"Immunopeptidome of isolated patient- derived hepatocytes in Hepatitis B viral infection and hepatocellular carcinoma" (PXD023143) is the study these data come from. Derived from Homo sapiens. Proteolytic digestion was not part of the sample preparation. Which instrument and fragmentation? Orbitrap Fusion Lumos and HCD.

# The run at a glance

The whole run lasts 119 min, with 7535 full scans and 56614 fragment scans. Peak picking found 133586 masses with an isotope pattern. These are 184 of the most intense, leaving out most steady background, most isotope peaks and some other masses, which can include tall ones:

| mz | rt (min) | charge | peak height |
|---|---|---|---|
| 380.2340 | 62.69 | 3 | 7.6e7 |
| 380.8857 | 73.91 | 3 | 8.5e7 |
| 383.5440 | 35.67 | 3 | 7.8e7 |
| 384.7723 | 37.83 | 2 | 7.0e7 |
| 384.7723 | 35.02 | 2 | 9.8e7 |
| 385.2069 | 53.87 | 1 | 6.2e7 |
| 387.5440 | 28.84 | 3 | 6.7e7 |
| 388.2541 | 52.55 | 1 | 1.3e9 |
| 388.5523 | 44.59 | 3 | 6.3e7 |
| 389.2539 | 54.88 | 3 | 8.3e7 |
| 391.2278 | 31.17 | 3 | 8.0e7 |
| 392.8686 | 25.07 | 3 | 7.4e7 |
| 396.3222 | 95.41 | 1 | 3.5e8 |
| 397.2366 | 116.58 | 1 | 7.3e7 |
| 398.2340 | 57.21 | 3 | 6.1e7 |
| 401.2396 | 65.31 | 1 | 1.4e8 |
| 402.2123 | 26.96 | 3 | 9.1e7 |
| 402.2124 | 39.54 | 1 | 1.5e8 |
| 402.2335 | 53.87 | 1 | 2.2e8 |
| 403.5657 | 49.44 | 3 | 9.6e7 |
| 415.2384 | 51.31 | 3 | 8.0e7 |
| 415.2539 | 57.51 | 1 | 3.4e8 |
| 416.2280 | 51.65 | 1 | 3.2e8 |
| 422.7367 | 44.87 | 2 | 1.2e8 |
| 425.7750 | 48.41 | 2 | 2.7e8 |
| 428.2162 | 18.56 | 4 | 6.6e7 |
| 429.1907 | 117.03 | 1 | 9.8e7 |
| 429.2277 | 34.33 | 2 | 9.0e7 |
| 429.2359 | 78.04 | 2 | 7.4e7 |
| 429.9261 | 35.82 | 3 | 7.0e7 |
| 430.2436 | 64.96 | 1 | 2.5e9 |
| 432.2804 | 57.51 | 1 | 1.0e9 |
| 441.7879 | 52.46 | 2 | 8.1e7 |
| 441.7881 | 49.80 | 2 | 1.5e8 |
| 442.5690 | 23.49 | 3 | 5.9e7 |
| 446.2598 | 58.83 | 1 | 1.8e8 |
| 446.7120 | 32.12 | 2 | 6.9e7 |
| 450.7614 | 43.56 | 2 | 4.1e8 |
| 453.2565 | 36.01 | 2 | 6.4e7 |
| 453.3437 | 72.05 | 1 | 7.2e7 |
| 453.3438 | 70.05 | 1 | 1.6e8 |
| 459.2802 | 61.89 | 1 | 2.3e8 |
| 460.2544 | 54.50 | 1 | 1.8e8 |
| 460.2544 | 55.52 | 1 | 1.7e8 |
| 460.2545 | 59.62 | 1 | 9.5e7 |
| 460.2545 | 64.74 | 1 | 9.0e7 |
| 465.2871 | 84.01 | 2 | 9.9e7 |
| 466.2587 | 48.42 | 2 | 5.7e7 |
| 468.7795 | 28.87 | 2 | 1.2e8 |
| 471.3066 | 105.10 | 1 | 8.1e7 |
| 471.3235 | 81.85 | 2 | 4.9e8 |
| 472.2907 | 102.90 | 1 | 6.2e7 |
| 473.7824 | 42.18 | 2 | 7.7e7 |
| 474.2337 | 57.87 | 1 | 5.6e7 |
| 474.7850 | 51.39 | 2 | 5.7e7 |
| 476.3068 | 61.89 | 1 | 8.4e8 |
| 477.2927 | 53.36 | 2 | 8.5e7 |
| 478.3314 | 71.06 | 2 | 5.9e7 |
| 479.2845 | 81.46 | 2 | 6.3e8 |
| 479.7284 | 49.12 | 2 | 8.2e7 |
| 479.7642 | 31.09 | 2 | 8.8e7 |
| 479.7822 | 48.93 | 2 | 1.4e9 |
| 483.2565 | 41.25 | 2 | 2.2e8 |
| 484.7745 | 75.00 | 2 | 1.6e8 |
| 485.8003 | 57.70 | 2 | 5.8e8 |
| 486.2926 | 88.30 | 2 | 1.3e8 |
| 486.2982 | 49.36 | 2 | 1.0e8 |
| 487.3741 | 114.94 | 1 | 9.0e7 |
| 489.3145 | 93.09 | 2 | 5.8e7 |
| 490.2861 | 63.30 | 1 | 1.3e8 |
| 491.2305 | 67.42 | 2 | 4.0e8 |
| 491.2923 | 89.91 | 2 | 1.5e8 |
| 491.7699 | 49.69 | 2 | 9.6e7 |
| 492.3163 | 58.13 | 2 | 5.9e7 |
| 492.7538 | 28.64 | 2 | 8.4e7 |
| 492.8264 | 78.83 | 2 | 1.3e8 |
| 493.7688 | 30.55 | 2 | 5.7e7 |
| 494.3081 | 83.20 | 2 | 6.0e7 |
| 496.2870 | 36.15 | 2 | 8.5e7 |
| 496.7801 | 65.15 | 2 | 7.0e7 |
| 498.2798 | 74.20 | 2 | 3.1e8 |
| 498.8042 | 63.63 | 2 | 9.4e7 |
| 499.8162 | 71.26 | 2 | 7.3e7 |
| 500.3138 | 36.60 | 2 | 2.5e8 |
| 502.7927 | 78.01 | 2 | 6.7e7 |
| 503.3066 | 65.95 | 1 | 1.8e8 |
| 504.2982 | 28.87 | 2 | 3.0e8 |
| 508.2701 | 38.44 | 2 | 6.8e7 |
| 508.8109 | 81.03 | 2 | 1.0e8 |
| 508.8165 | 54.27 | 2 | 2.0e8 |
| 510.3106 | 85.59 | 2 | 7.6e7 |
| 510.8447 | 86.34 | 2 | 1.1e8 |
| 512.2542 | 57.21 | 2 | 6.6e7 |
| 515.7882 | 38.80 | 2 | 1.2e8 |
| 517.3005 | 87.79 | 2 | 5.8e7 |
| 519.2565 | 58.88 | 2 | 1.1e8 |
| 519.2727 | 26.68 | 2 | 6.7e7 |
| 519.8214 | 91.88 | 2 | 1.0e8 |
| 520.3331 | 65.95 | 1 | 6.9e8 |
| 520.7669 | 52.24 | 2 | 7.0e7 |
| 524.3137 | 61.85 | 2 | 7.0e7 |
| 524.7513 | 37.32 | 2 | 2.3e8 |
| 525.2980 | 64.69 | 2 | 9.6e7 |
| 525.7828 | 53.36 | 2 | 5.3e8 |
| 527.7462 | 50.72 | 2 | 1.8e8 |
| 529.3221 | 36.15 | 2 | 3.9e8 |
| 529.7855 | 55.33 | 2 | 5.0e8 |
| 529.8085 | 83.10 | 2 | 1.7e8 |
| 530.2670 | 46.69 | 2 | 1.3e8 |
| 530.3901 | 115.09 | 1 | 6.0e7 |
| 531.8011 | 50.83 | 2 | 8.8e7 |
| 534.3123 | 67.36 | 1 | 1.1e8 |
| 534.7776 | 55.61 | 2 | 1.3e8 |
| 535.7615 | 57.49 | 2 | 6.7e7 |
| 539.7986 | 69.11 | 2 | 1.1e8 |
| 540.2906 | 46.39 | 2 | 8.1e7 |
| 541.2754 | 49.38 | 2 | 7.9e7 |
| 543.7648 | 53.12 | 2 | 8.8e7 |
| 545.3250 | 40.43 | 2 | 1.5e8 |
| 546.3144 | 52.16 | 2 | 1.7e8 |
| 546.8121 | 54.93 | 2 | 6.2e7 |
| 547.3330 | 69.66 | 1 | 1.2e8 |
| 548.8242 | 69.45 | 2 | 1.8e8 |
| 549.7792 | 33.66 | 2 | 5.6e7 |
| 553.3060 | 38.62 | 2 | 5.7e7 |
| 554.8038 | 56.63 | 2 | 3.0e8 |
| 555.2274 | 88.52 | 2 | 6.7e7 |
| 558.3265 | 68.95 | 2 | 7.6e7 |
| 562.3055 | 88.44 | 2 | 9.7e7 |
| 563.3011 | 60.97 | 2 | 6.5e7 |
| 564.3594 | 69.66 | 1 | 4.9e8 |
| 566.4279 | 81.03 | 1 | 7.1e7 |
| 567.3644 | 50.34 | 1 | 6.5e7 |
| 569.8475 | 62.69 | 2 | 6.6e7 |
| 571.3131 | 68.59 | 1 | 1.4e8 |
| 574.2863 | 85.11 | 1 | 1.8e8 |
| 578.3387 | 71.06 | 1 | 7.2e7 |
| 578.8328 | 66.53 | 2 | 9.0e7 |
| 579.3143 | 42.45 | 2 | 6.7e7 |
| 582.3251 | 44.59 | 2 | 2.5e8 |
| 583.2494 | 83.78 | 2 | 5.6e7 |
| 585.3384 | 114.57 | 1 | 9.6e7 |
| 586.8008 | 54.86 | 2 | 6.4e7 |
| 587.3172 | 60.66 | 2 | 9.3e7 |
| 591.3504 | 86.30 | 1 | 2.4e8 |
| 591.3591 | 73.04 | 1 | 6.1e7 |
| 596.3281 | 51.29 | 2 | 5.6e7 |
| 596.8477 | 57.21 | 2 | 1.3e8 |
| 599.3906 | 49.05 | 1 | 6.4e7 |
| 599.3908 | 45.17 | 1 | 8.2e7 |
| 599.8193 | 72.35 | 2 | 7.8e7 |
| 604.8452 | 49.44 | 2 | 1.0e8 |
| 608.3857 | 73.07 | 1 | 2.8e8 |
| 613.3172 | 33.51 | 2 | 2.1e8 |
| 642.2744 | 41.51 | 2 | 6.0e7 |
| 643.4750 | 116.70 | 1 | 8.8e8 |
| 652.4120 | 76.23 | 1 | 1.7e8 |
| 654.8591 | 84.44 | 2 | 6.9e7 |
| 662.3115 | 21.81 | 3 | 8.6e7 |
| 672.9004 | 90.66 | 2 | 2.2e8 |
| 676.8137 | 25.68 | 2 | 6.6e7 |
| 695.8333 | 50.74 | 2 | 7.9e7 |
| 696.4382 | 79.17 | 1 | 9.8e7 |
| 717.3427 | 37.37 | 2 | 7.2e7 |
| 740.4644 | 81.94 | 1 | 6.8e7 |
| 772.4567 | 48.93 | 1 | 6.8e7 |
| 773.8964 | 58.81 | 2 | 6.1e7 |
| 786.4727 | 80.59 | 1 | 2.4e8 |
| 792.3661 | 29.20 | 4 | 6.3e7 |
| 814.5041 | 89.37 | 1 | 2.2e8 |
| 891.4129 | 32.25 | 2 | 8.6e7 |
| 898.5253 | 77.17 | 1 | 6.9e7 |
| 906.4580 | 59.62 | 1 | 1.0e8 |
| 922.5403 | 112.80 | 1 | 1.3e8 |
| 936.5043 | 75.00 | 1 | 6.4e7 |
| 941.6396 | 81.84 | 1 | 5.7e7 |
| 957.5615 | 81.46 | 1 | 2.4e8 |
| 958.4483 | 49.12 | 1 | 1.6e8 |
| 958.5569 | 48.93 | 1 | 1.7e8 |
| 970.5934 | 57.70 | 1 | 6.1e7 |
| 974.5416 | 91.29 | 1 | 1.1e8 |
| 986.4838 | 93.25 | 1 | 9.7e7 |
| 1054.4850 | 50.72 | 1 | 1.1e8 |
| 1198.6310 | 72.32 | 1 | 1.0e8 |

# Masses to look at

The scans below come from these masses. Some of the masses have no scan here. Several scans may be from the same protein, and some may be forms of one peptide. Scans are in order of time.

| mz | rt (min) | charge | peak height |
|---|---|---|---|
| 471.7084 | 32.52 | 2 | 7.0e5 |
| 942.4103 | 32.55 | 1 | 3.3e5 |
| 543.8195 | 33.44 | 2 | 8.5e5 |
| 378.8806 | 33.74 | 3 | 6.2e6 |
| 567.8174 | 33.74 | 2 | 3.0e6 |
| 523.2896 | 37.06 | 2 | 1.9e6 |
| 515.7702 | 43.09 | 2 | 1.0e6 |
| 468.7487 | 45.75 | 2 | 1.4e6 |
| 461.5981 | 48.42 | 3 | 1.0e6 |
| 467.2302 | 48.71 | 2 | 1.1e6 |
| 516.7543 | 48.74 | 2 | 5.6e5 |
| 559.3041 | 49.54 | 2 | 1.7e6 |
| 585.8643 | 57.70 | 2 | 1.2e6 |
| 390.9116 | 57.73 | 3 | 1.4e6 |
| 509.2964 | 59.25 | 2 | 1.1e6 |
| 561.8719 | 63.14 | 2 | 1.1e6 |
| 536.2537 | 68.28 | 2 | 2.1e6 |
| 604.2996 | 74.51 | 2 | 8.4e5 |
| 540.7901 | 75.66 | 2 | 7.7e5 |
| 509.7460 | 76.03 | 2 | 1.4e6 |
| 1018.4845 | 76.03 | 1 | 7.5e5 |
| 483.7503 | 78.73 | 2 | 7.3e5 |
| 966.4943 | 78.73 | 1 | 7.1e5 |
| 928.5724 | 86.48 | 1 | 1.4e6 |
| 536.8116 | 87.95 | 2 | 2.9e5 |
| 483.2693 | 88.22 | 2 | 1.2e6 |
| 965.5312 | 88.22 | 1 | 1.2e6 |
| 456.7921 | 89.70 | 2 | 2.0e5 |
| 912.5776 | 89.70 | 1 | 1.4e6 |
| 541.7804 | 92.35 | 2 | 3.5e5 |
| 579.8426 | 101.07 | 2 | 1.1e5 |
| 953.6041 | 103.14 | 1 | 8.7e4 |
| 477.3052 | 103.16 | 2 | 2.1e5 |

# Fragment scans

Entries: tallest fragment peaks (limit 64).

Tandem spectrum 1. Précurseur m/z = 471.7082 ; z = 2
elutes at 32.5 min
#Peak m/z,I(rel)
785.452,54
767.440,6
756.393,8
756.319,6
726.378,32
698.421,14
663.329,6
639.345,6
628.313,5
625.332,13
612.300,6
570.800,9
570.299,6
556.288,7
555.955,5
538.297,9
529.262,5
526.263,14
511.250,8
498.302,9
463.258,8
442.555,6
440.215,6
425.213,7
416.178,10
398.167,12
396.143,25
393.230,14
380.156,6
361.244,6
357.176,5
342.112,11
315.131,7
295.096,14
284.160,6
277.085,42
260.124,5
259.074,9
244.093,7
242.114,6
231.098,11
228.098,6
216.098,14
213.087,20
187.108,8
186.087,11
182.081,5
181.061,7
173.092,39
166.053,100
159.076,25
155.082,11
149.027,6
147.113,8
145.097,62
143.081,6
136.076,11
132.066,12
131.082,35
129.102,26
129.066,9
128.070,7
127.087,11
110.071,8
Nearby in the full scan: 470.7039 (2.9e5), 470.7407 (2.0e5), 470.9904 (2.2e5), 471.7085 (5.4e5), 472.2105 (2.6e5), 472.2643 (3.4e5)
Interpreted peaks:
166.053  y1
295.096  y2
396.143  y3
173.092  b2
260.124  b3
231.098  y2-CH4SO
277.085  y2-H2O
155.082  b2-H2O
242.114  b3-H2O
416.178  b5-H2O
529.262  b6-H2O
145.097  a2
Assignment: TASSSITEM(ox)
Certainty: 99%
From: Brefeldin A-inhibited guanine nucleotide-exchange protein 2 (ARFGEF2, Q9Y6D5)

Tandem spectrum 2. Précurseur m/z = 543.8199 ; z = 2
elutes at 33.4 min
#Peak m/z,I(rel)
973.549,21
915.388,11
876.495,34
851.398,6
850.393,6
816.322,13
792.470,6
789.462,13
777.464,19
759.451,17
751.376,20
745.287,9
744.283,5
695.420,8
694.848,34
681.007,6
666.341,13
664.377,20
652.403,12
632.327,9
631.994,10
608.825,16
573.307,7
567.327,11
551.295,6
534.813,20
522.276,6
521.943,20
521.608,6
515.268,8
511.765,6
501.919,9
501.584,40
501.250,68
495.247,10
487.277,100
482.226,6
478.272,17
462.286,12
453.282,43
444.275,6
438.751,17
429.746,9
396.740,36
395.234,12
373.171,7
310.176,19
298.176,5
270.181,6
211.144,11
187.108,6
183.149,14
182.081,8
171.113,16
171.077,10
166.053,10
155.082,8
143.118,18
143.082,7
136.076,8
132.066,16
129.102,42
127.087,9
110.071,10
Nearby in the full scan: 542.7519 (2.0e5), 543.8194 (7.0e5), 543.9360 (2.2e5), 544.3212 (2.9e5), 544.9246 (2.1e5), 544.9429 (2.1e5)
Interpreted peaks:
182.081  y1
310.176  y2
652.403  y5
789.462  y6
395.234  y6++
876.495  y7
438.751  y7++
973.549  y8
487.277  y8++
211.144  b2
298.176  b3
664.377  b6
777.464  b7
453.282  b8++
429.746  y7-H2O++
478.272  y8-H2O++
759.451  b7-H2O
444.275  b8-H2O++
183.149  a2
270.181  a3
534.813  prec-H2O++
551.295  PSHTK internal
110.071  immonium H
136.076  immonium Y
Assignment: LPSHTKIKY
Certainty: 99%
From: Spliceosome-associated protein CWC15 homolog (CWC15, Q9P013)

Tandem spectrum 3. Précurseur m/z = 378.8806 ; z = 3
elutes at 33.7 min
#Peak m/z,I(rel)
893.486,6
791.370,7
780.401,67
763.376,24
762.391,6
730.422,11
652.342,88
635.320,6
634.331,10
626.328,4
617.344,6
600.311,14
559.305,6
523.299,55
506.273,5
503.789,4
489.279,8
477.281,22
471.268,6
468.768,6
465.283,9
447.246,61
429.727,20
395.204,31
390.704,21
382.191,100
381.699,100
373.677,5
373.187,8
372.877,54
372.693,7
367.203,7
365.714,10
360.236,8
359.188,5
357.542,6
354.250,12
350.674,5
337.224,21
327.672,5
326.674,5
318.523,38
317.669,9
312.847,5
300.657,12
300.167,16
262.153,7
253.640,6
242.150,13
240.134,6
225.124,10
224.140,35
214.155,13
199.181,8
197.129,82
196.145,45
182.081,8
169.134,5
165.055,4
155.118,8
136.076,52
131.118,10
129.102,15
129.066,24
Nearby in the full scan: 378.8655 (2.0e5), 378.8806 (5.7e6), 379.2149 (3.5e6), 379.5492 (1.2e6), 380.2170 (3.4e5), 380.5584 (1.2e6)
Interpreted peaks:
182.081  y1
395.204  y3
523.299  y4
262.153  y4++
652.342  y5
326.674  y5++
780.401  y6
390.704  y6++
893.486  y7
447.246  y7++
503.789  y8++
242.150  b2
477.281  b8++
506.273  y4-NH3
253.640  y4-NH3++
634.331  y5-H2O
635.320  y5-NH3
317.669  y5-H2O++
762.391  y6-H2O
763.376  y6-NH3
381.699  y6-H2O++
382.191  y6-NH3++
224.140  b2-H2O
225.124  b2-NH3
337.224  b3-H2O
465.283  b4-H2O
468.768  b8-NH3++
214.155  a2
372.877  prec-H2O+++
471.268  EKRG internal
136.076  immonium Y
Assignment: QIIQEKRGY
Certainty: 99%
From: Interferon-induced transmembrane protein 1 (IFITM1, P13164)

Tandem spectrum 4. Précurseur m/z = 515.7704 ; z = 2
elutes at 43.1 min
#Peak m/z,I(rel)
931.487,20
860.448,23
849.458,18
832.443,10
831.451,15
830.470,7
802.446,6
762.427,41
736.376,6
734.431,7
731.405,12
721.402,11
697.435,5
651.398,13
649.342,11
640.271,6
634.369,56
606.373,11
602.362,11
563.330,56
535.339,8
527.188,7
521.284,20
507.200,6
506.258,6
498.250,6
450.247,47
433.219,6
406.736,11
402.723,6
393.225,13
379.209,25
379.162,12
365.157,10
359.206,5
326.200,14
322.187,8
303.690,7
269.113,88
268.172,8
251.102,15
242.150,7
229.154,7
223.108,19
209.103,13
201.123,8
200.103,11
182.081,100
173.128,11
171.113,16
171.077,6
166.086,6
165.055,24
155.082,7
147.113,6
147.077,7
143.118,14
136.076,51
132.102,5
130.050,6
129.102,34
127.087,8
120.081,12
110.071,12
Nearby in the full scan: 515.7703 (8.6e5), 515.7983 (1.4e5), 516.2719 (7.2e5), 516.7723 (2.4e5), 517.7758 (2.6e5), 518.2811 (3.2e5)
Interpreted peaks:
182.081  y1
269.113  y2
242.150  b2
379.209  b3
450.247  b4
563.330  b5
634.369  b6
762.427  b7
849.458  b8
251.102  y2-H2O
379.162  y3-H2O
433.219  b4-NH3
831.451  b8-H2O
535.339  a5
606.373  a6
734.431  a7
200.103  AQ internal
209.103  HA internal
322.187  HAL internal
393.225  HALA internal
110.071  immonium H
136.076  immonium Y
Assignment: LQHALAQSY
Certainty: 99%
From: 3'-5' exoribonuclease HELZ2 (HELZ2, Q9BYK8)
Apparently also in the isolation window: VAEENTRVL, 2+, precursor 515.78. Ions: y1 132.102, b2 171.113, y5 602.362, y6 731.405, y7 860.448, y8 931.487

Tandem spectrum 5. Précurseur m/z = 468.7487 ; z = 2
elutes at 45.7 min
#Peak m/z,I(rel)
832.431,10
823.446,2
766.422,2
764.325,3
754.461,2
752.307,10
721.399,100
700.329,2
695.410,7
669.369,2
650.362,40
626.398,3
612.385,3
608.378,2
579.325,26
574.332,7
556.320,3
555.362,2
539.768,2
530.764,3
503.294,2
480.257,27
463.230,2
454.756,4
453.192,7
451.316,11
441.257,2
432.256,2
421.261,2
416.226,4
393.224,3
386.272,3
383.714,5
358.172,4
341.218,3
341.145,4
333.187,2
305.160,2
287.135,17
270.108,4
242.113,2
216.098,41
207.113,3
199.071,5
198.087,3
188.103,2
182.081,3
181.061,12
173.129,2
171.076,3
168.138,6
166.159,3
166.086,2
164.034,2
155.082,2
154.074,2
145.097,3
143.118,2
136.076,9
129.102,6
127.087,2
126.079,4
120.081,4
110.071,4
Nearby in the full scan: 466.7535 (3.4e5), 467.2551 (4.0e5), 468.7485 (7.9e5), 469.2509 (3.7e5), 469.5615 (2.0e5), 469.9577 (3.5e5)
Interpreted peaks:
166.086  y1
393.224  y3
480.257  y4
579.325  y5
650.362  y6
721.399  y7
216.098  b2
287.135  b3
358.172  b4
305.160  y2-NH3
463.230  y4-NH3
832.431  y8-NH3
416.226  y8-H2O++
198.087  b2-H2O
199.071  b2-NH3
270.108  b3-NH3
341.145  b4-NH3
188.103  a2
120.081  immonium F
Assignment: SQAAVSARF
Certainty: 99%
From: Syntaxin-binding protein 2 (STXBP2, Q15833)

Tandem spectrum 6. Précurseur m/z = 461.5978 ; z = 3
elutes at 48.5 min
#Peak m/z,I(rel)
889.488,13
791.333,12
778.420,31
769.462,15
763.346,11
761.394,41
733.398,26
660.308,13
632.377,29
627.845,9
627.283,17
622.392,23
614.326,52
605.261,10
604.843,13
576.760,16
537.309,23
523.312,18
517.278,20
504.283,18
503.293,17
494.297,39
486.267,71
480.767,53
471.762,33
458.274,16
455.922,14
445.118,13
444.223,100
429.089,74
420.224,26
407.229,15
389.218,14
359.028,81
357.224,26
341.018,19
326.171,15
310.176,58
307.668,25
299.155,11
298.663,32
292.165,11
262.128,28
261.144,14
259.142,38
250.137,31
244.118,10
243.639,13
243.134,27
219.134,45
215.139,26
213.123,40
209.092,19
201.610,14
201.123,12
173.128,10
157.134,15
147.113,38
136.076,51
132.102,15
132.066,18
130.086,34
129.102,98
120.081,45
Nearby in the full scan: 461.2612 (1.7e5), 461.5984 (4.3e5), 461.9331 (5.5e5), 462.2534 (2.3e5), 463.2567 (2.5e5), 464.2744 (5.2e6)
Interpreted peaks:
147.113  y1
310.176  y2
494.297  y4
622.392  y5
769.462  y6
357.224  b3
486.267  b4
243.639  b4++
614.326  b5
307.668  b5++
761.394  b6
889.488  b7
480.767  b8++
537.309  b9++
129.102  y1-H2O
130.086  y1-NH3
292.165  y2-H2O
604.843  y10-H2O++
298.663  b5-H2O++
299.155  b5-NH3++
471.762  b8-H2O++
458.274  a4
733.398  a6
455.922  prec-NH3+++
120.081  immonium F
136.076  immonium Y
Assignment: RSLEQFKAIYK
Certainty: 99%
From: Bridge-like lipid transfer protein family member 3A (BLTP3A, Q6BDS2)

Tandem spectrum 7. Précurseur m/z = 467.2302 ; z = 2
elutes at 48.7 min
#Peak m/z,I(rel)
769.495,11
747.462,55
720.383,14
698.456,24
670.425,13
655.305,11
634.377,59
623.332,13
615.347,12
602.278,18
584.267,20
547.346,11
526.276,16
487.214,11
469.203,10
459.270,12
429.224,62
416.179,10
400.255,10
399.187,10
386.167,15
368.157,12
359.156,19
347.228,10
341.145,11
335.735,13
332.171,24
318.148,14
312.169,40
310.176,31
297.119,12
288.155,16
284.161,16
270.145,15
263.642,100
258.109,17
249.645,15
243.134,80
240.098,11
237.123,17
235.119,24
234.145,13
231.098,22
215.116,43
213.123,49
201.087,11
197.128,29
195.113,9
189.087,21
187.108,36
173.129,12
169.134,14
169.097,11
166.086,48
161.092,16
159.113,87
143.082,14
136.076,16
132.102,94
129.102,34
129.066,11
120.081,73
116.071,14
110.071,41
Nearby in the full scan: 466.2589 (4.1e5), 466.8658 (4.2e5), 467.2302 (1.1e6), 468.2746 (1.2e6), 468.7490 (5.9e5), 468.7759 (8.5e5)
Interpreted peaks:
132.102  y1
187.108  b2
288.155  b3
602.278  b6
243.134  y2-H2O
169.097  b2-H2O
270.145  b3-H2O
399.187  b4-H2O
584.267  b6-H2O
655.305  b7-H2O
159.113  a2
240.098  GAE-H2O internal
258.109  GAE internal
341.145  TEQ-H2O internal
359.156  TEQ internal
386.167  EQGA internal
416.179  TEQG internal
Assignment: SVTEQGAEL
Certainty: 98%
From: 14-3-3 protein zeta/delta (YWHAZ, P63104)

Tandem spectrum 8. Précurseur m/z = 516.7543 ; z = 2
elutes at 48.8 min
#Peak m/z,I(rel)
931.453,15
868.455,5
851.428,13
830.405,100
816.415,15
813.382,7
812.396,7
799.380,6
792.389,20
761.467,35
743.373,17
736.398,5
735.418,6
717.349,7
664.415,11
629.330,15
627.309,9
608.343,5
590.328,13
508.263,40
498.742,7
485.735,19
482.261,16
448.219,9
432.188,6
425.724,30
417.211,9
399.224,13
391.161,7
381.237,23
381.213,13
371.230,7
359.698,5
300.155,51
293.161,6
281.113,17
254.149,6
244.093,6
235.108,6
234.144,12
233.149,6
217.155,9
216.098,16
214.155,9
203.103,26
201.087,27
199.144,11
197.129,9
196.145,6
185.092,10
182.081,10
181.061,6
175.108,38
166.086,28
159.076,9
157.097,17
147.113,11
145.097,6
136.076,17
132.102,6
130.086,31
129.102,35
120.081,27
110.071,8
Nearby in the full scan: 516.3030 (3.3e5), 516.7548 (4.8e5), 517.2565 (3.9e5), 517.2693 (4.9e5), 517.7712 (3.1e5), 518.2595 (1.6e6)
Interpreted peaks:
147.113  y1
234.144  y2
381.213  y3
482.261  y4
629.330  y5
743.373  y6
830.405  y7
931.453  y8
203.103  b2
129.102  y1-H2O
130.086  y1-NH3
812.396  y7-H2O
813.382  y7-NH3
185.092  b2-H2O
175.108  a2
120.081  immonium F
Assignment: TTSNFTFSK
Certainty: 99%
From: Germinal-center associated nuclear protein (MCM3AP, O60318)

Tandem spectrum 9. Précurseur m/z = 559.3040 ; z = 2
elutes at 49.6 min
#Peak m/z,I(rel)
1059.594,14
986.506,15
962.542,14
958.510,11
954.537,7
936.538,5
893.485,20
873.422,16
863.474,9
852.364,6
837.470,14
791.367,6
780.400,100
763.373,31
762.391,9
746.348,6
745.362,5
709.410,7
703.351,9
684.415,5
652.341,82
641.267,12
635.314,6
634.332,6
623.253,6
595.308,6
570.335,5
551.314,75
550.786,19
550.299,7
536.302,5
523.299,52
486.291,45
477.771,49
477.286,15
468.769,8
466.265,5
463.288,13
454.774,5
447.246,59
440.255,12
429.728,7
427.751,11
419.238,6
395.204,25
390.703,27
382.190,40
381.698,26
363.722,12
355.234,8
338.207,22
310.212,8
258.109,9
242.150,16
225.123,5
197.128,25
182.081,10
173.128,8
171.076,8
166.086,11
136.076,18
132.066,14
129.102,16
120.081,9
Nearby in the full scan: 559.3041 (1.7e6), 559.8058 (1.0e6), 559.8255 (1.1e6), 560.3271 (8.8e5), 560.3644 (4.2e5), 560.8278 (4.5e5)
Against scan 3, this peptide measures about 17.03 Da lighter. The peaks in common include scan 3's y1, y3, y4, y5, y6, y6++, y7 and y7++. Moved by the same mass, divided by the ion's charge: scan 3's b2 to 225.123, b8++ to 468.769.
Interpreted peaks:
182.081  y1
395.204  y3
523.299  y4
652.341  y5
780.400  y6
390.703  y6++
893.485  y7
447.246  y7++
225.123  b2
338.207  b3
466.265  b4
595.308  b5
440.255  b7++
468.769  b8++
634.332  y5-H2O
635.314  y5-NH3
762.391  y6-H2O
763.373  y6-NH3
381.698  y6-H2O++
382.190  y6-NH3++
197.128  a2
310.212  a3
550.299  prec-H2O++
550.786  prec-NH3++
242.150  IQ internal
258.109  QE internal
355.234  IIQ internal
136.076  immonium Y
Assignment: (pyro)-QIIQEKRGY
Certainty: 99%
From: Interferon-induced transmembrane protein 1 (IFITM1, P13164)

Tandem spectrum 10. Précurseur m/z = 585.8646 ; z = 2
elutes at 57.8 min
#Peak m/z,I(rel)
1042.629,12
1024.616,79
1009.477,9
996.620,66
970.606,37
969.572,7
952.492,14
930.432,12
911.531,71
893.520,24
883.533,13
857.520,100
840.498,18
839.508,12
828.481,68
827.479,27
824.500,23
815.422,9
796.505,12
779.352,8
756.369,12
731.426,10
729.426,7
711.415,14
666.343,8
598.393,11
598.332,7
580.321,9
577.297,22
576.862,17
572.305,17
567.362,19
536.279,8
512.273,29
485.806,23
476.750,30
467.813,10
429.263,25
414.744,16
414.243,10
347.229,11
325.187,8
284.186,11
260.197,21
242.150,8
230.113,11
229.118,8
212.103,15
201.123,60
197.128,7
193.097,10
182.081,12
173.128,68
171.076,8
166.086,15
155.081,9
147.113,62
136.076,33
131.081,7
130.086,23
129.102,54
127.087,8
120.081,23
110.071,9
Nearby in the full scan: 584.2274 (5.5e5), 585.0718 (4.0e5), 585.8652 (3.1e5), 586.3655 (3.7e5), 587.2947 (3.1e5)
Interpreted peaks:
147.113  y1
260.197  y2
347.229  y3
857.520  y8
429.263  y8++
970.606  y9
485.806  y9++
201.123  b2
567.362  b5
284.186  b5++
711.415  b7
824.500  b8
911.531  b9
1024.616  b10
129.102  y1-H2O
130.086  y1-NH3
839.508  y8-H2O
840.498  y8-NH3
893.520  b9-H2O
173.128  a2
796.505  a8
883.533  a9
996.620  a10
576.862  prec-H2O++
414.243  RGSL internal
598.332  PRGSLS internal
Assignment: SIIPRGSLSLK
Certainty: 99%
From: Transformation/transcription domain-associated protein (TRRAP, Q9Y4A5)

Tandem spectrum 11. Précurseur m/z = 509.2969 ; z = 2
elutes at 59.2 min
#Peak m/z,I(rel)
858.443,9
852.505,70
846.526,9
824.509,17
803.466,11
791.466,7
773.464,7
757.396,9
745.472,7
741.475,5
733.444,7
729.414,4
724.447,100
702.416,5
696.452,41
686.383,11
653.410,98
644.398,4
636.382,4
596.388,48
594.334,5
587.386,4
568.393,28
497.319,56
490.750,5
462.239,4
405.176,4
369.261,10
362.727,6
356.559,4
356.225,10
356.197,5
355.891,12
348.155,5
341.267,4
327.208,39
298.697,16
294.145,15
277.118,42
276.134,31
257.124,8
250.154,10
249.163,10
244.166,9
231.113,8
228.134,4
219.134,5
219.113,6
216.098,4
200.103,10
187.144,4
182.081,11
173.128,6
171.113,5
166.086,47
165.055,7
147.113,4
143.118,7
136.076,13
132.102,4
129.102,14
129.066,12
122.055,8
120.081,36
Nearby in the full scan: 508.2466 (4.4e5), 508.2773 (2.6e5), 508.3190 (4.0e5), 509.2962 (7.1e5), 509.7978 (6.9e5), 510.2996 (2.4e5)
Interpreted peaks:
166.086  y1
294.145  y2
369.261  b3
497.319  b4
249.163  b4++
596.388  b5
298.697  b5++
653.410  b6
327.208  b6++
724.447  b7
362.727  b7++
852.505  b8
276.134  y2-H2O
277.118  y2-NH3
348.155  y3-NH3
405.176  y4-NH3
636.382  b6-NH3
341.267  a3
568.393  a5
696.452  a7
824.509  a8
129.066  GA internal
200.103  AQ internal
228.134  QV internal
257.124  GAQ internal
120.081  immonium F
Assignment: RVIQVGAQF
Certainty: 99%
From: FYVE, RhoGEF and PH domain-containing protein 2 (FGD2, Q7Z6J4)

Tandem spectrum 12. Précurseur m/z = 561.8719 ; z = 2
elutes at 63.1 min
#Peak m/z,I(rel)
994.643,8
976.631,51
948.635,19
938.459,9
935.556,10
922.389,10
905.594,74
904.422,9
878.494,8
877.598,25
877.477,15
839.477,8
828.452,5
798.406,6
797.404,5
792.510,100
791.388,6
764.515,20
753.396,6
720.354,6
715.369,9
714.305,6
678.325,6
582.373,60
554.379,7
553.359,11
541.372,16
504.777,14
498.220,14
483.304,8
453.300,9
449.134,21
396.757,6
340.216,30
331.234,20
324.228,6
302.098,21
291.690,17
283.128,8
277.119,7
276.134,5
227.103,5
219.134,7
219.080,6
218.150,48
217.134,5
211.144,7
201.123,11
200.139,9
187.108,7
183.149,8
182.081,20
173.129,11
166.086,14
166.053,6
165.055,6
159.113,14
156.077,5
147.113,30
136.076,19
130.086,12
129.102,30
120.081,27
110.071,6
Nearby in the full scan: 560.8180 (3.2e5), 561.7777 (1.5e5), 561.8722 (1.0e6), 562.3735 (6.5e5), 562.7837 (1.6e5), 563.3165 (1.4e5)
Interpreted peaks:
147.113  y1
218.150  y2
331.234  y3
541.372  y5
483.304  b4
582.373  b5
291.690  b5++
340.216  b6++
792.510  b7
396.757  b7++
905.594  b8
453.300  b8++
976.631  b9
129.102  y1-H2O
130.086  y1-NH3
200.139  y2-H2O
201.123  y2-NH3
554.379  a5
764.515  a7
877.598  a8
948.635  a9
553.359  prec-NH3++
183.149  PI-CO internal
211.144  PI internal
324.228  PIL internal
Assignment: RVNIVPILAK
Certainty: 99%
From: Septin-4 (SEPTIN4, O43236)

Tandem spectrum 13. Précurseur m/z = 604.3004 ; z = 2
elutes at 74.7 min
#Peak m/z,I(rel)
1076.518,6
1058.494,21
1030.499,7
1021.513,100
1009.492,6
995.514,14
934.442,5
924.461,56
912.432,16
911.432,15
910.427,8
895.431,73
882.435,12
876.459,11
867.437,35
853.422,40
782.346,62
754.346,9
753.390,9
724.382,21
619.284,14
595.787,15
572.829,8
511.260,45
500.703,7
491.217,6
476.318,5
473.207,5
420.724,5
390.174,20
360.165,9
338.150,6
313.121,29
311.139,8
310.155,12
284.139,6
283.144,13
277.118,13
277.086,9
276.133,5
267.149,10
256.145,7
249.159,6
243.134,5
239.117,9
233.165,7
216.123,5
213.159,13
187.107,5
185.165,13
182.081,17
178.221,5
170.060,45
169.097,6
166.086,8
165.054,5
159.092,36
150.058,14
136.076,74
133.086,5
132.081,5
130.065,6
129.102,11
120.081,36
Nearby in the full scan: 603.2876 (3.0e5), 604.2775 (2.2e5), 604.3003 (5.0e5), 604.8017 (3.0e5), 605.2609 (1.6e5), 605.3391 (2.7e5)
Interpreted peaks:
182.081  y1
724.382  y6
853.422  y7
924.461  y8
1021.513  y9
511.260  y9++
284.139  b2
910.427  b8-NH3
1009.492  b9-NH3
256.145  a2
595.787  prec-NH3++
136.076  immonium Y
159.092  immonium W
Assignment: WPAEMRVGVY
Certainty: 99%
From: Translocation protein SEC62 (SEC62, Q99442)
Apparently also in the isolation window: RFDEAYIYM, 2+, precursor 604.28. Ions: y1 150.058, y2 313.121, b5 619.284, b6 782.346, b7 895.431, b8 1058.494

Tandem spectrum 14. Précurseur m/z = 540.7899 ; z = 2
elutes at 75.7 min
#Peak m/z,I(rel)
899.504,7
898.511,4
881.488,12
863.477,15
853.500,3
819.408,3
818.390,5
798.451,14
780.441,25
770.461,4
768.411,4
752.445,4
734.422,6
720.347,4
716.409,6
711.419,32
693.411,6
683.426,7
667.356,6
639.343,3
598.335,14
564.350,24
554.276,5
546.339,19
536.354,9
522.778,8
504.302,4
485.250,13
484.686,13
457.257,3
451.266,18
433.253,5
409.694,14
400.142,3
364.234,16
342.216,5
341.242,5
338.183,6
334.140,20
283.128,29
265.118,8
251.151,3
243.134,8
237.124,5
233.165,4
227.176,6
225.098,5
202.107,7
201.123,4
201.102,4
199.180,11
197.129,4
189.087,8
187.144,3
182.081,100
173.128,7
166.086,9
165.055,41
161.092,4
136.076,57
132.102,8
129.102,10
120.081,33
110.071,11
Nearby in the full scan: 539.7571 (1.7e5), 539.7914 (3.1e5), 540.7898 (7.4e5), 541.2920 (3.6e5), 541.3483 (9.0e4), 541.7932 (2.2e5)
Interpreted peaks:
182.081  y1
283.128  y2
227.176  b2
364.234  b3
451.266  b4
564.350  b5
711.419  b6
798.451  b7
899.504  b8
265.118  y2-H2O
433.253  b4-H2O
546.339  b5-H2O
693.411  b6-H2O
780.441  b7-H2O
881.488  b8-H2O
199.180  a2
536.354  a5
683.426  a6
770.461  a7
161.092  ST-CO internal
173.128  SL-CO internal
189.087  ST internal
201.123  SL internal
225.098  HS internal
251.151  LH internal
338.183  LHS internal
485.250  HSLF internal
110.071  immonium H
120.081  immonium F
136.076  immonium Y
Assignment: ILHSLFSTY
Certainty: 99%
From: Ran-binding protein 6 (RANBP6, O60518)

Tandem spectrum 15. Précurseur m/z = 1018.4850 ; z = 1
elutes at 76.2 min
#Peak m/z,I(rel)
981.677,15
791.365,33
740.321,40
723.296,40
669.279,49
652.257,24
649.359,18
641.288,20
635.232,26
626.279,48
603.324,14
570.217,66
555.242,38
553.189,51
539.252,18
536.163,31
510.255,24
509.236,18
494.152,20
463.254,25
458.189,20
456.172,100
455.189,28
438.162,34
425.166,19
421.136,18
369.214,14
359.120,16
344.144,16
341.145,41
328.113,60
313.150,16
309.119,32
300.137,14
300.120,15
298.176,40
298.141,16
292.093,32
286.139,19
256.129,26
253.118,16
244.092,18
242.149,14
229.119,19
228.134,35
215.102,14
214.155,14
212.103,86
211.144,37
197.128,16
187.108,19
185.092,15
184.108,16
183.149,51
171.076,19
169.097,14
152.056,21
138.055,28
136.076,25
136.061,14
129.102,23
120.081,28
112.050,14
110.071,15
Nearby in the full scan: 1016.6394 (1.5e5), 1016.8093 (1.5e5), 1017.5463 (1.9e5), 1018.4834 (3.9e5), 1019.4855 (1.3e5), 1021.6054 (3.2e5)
Interpreted peaks:
212.103  b2
455.189  b4
570.217  b5
669.279  b6
740.321  b7
438.162  b4-NH3
553.189  b5-NH3
652.257  b6-NH3
723.296  b7-NH3
184.108  a2
641.288  a6
286.139  DVA internal
341.145  PNE internal
344.144  EDV internal
359.120  NED internal
456.172  PNED internal
458.189  NEDV internal
555.242  PNEDV internal
626.279  PNEDVA internal
120.081  immonium F
Assignment: NPNEDVAIF
Certainty: 90%
From: Brefeldin A-inhibited guanine nucleotide-exchange protein 2 (ARFGEF2, Q9Y6D5) (or a close relative)

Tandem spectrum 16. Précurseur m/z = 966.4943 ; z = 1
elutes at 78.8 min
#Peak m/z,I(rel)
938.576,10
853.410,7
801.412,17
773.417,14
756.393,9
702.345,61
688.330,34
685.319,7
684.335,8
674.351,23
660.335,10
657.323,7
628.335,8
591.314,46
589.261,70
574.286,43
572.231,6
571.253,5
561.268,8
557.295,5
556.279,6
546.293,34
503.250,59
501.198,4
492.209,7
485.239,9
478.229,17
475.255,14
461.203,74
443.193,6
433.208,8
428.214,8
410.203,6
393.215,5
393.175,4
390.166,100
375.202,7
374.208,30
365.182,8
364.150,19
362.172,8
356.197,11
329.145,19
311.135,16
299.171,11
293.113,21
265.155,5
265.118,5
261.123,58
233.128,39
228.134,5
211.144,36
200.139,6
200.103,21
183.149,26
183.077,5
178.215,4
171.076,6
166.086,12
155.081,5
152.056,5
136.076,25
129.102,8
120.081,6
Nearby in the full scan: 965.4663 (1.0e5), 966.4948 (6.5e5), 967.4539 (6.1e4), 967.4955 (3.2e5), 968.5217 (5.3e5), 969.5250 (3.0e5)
Interpreted peaks:
166.086  y1
265.155  y2
393.215  y3
853.410  y7
211.144  b2
374.208  b3
503.250  b4
574.286  b5
702.345  b6
801.412  b7
375.202  y3-H2O
485.239  b4-H2O
556.279  b5-H2O
684.335  b6-H2O
685.319  b6-NH3
183.149  a2
475.255  a4
546.293  a5
674.351  a6
773.417  a7
299.171  AQV internal
311.135  EAQ-H2O internal
329.145  EAQ internal
364.150  YEA internal
390.166  PYE internal
428.214  EAQV internal
461.203  PYEA internal
492.209  YEAQ internal
589.261  PYEAQ internal
688.330  PYEAQV internal
120.081  immonium F
136.076  immonium Y
Assignment: LPYEAQVF
Certainty: 99%
From: Syntaxin-binding protein 2 (STXBP2, Q15833)

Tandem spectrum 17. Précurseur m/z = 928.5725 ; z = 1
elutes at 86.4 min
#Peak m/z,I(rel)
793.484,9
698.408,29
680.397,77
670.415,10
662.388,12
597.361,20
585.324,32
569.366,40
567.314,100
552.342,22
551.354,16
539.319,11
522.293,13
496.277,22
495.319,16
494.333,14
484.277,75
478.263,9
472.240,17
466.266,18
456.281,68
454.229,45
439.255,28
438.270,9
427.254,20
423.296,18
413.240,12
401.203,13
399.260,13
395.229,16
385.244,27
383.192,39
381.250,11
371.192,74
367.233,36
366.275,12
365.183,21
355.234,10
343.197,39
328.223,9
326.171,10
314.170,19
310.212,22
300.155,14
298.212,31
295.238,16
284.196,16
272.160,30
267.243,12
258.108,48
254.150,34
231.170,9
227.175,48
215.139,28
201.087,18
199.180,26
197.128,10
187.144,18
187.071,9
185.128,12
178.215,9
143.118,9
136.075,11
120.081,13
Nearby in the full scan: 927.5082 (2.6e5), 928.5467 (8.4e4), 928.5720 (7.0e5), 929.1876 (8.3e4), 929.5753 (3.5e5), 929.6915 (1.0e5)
Interpreted peaks:
231.170  y2
185.128  b2
272.160  b3
385.244  b4
569.366  b6
698.408  b7
413.240  y4-H2O
367.233  b4-H2O
551.354  b6-H2O
680.397  b7-H2O
670.415  a7
Assignment: ALSLLAEVL
Certainty: 60%
Competing matches: ILAEGITIV (prob. 25%)
The evidence is split between these peptides.

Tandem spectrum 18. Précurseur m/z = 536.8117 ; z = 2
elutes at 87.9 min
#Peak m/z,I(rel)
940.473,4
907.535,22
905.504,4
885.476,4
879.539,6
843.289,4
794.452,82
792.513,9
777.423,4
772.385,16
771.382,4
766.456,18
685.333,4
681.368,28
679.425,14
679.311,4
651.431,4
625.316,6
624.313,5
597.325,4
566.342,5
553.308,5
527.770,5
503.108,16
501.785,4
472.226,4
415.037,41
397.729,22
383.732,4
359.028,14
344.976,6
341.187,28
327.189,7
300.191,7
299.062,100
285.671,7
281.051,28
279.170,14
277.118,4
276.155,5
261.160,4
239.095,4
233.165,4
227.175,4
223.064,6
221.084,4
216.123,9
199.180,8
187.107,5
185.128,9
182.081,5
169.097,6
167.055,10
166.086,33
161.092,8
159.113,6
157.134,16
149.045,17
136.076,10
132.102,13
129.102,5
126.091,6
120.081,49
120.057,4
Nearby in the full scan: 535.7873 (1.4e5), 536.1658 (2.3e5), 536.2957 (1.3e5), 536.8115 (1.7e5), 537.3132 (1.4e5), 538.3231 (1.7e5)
Interpreted peaks:
166.086  y1
279.170  y2
553.308  b5
681.368  b6
341.187  b6++
794.452  b7
397.729  b7++
907.535  b8
261.160  y2-H2O
777.423  b7-NH3
766.456  a7
879.539  a8
566.342  PARIQ internal
679.425  PARIQL internal
120.081  immonium F
Assignment: DPARIQLIF
Certainty: 95%
From: Spliceosome associated factor 3, U4/U6 recycling protein (SART3, Q15020)

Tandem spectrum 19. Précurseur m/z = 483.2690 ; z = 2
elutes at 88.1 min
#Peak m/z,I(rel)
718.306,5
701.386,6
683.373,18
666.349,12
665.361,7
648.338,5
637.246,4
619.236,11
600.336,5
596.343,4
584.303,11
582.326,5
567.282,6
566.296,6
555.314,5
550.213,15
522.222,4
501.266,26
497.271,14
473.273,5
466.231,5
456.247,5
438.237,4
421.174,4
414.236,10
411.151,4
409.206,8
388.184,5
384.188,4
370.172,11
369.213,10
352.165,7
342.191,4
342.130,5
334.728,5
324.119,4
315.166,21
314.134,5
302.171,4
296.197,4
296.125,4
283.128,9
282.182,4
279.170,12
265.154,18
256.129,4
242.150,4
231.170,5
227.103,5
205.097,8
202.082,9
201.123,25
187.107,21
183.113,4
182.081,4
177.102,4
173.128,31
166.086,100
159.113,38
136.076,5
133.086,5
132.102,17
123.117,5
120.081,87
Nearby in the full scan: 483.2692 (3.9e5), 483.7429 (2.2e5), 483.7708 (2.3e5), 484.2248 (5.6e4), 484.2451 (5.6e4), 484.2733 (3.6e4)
Interpreted peaks:
166.086  y1
265.154  y2
187.107  b2
388.184  b4
501.266  b5
600.336  b6
701.386  b7
256.129  b3-H2O
370.172  b4-H2O
582.326  b6-H2O
683.373  b7-H2O
159.113  a2
473.273  a5
173.128  VT-CO internal
183.113  VT-H2O internal
201.123  VT internal
202.082  SN internal
315.166  SNL internal
414.236  VSNL internal
120.081  immonium F
Assignment: SVSNLVTVF
Certainty: 98%
From: FYVE, RhoGEF and PH domain-containing protein 2 (FGD2, Q7Z6J4)

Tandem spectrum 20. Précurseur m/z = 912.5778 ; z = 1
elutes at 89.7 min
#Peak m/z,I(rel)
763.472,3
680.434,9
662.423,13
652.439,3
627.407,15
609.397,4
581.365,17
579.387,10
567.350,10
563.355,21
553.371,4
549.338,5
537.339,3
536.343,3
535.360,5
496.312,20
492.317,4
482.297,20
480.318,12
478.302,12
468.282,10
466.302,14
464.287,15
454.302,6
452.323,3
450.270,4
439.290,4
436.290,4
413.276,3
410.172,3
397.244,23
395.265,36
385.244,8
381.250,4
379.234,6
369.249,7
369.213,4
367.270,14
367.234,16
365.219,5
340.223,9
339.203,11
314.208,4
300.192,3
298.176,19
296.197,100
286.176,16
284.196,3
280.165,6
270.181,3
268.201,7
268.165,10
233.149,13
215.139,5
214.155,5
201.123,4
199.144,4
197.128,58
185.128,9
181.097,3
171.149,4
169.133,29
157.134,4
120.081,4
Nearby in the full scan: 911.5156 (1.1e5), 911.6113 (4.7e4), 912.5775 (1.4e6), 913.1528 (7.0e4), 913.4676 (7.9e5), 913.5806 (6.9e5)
Interpreted peaks:
233.149  y2
627.407  y6
185.128  b2
286.176  b3
482.297  b5
581.365  b6
680.434  b7
215.139  y2-H2O
314.208  y3-H2O
413.276  y4-H2O
609.397  y6-H2O
365.219  b4-H2O
464.287  b5-H2O
563.355  b6-H2O
662.423  b7-H2O
763.472  b8-H2O
157.134  a2
454.302  a5
553.371  a6
652.439  a7
280.165  TPV-H2O internal
296.197  PVV internal
298.176  TPV internal
300.192  VVT internal
395.265  PVVV internal
397.244  TPVV internal
496.312  PVVVT internal
Assignment: ALTPVVVTL
Certainty: 99%
From: Cyclin-dependent kinase 4 (CDK4, P11802)

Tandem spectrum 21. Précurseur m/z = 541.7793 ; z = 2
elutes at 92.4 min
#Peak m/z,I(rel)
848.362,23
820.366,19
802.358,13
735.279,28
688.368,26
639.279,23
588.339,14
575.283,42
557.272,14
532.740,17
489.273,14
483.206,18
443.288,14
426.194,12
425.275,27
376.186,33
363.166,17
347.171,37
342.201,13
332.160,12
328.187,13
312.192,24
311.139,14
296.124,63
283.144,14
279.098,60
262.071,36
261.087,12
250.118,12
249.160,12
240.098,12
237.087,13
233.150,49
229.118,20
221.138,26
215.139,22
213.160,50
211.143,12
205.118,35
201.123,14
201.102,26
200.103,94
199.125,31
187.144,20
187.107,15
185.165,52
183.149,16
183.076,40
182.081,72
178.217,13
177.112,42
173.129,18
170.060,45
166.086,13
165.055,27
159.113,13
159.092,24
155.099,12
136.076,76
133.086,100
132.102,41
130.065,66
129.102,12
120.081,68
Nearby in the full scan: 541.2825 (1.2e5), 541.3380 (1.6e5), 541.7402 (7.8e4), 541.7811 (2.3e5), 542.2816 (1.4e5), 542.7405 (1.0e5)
Interpreted peaks:
182.081  y1
296.124  y2
200.103  b2
347.171  b3
575.283  b5
688.368  b6
279.098  y2-NH3
183.076  b2-NH3
557.272  b5-H2O
328.187  DLV internal
342.201  LDL internal
376.186  FLD internal
489.273  FLDL internal
120.081  immonium F
136.076  immonium Y
Assignment: AQFLDLVNY
Certainty: 99%
From: Transformation/transcription domain-associated protein (TRRAP, Q9Y4A5)

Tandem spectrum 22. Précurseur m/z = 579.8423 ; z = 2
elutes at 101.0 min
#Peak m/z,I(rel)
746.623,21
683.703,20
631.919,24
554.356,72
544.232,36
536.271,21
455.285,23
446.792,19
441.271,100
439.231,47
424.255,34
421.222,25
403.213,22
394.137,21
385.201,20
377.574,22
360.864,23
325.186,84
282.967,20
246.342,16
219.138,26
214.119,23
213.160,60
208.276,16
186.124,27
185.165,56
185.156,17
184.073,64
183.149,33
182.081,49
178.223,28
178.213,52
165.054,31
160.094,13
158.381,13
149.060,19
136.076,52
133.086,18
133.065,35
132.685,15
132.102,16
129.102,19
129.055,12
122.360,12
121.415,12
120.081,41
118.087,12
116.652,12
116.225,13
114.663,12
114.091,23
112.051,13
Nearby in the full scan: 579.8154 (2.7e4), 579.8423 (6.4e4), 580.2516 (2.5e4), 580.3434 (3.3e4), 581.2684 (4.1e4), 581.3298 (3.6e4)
Interpreted peaks:
182.081  y1
213.160  b2
441.271  b4
554.356  b5
185.165  a2
325.186  PIN internal
424.255  PINV internal
136.076  immonium Y
Assignment: IVIDIPINVY
Certainty: 90%
From: Endothelin receptor type B (EDNRB, P24530)

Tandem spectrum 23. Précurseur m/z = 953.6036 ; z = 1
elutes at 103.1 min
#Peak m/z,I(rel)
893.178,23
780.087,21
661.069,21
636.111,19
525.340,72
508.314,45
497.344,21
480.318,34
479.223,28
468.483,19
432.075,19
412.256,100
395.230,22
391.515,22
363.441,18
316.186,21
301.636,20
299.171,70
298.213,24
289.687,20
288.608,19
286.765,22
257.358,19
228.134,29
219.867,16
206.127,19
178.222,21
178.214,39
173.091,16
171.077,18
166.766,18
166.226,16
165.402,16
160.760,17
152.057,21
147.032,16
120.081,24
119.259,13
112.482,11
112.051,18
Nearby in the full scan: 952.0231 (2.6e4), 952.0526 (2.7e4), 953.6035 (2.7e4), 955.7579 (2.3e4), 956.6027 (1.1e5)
Interpreted peaks:
316.186  y3
228.134  b2
299.171  b3
412.256  b4
525.340  b5
395.230  b4-NH3
508.314  b5-NH3
497.344  a5
298.213  LAL internal
Assignment: NLALLLPTV
Certainty: 95%
From: Regulator of microtubule dynamics protein 2 (RMDN2, Q96LZ7)

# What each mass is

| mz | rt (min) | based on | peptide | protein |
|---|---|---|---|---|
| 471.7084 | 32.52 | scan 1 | TASSSITEM(ox) | ARFGEF2 |
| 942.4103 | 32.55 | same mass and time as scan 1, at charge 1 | TASSSITEM(ox) | ARFGEF2 |
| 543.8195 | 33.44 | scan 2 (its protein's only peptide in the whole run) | LPSHTKIKY | CWC15 (rests on one peptide) |
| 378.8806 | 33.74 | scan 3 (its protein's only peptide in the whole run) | QIIQEKRGY | IFITM1 (rests on one peptide) |
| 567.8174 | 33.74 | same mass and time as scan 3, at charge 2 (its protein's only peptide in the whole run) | QIIQEKRGY | IFITM1 (rests on one peptide) |
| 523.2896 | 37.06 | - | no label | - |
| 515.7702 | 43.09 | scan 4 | LQHALAQSY | HELZ2 |
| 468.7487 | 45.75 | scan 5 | SQAAVSARF | STXBP2 |
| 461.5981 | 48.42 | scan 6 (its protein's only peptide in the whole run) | RSLEQFKAIYK | BLTP3A (rests on one peptide) |
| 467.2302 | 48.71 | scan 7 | SVTEQGAEL | YWHAZ |
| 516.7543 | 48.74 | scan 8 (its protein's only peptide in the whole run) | TTSNFTFSK | MCM3AP (rests on one peptide) |
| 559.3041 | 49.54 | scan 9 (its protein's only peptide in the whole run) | (pyro)-QIIQEKRGY | IFITM1 (rests on one peptide) |
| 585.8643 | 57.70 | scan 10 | SIIPRGSLSLK | TRRAP |
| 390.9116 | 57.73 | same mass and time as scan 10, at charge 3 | SIIPRGSLSLK | TRRAP |
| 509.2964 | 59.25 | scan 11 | RVIQVGAQF | FGD2 |
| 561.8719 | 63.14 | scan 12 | RVNIVPILAK | SEPTIN4 |
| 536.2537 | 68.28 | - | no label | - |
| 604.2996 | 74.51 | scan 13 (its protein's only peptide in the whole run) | WPAEMRVGVY | SEC62 (rests on one peptide) |
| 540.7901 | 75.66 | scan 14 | ILHSLFSTY | RANBP6 |
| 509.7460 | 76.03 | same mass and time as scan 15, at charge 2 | NPNEDVAIF | ARFGEF2 (or a close relative) |
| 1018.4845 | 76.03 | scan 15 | NPNEDVAIF | ARFGEF2 (or a close relative) |
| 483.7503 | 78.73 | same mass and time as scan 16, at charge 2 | LPYEAQVF | STXBP2 |
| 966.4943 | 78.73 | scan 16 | LPYEAQVF | STXBP2 |
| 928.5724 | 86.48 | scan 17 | ALSLLAEVL (uncertain) | - |
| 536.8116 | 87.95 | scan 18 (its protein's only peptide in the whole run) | DPARIQLIF | SART3 (rests on one peptide) |
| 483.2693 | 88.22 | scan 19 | SVSNLVTVF | FGD2 |
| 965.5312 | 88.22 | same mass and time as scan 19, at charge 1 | SVSNLVTVF | FGD2 |
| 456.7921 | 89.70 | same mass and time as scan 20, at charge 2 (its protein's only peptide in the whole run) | ALTPVVVTL | CDK4 (rests on one peptide) |
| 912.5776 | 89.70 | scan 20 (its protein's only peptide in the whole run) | ALTPVVVTL | CDK4 (rests on one peptide) |
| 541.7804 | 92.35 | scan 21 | AQFLDLVNY | TRRAP |
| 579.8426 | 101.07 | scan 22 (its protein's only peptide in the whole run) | IVIDIPINVY | EDNRB (rests on one peptide) |
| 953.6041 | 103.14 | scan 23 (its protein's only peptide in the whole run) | NLALLLPTV | RMDN2 (rests on one peptide) |
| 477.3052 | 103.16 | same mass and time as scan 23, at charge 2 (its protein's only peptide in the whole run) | NLALLLPTV | RMDN2 (rests on one peptide) |

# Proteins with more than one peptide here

- Scans 1 and 15: 2 peptides of Brefeldin A-inhibited guanine nucleotide-exchange protein 2 (ARFGEF2, Q9Y6D5). These scans cover residues 955-963 and 1148-1156 of its 1785 residues. 1 of the peptides could also come from a close relative.
- Scans 5 and 16: 2 peptides of Syntaxin-binding protein 2 (STXBP2, Q15833). These scans cover residues 138-145 and 508-516 of its 593 residues.
- Scans 10 and 21: 2 peptides of Transformation/transcription domain-associated protein (TRRAP, Q9Y4A5). These scans cover residues 213-223 and 2415-2423 of its 3859 residues.
- Scans 11 and 19: 2 peptides of FYVE, RhoGEF and PH domain-containing protein 2 (FGD2, Q7Z6J4). These scans cover residues 11-19 and 354-362 of its 655 residues.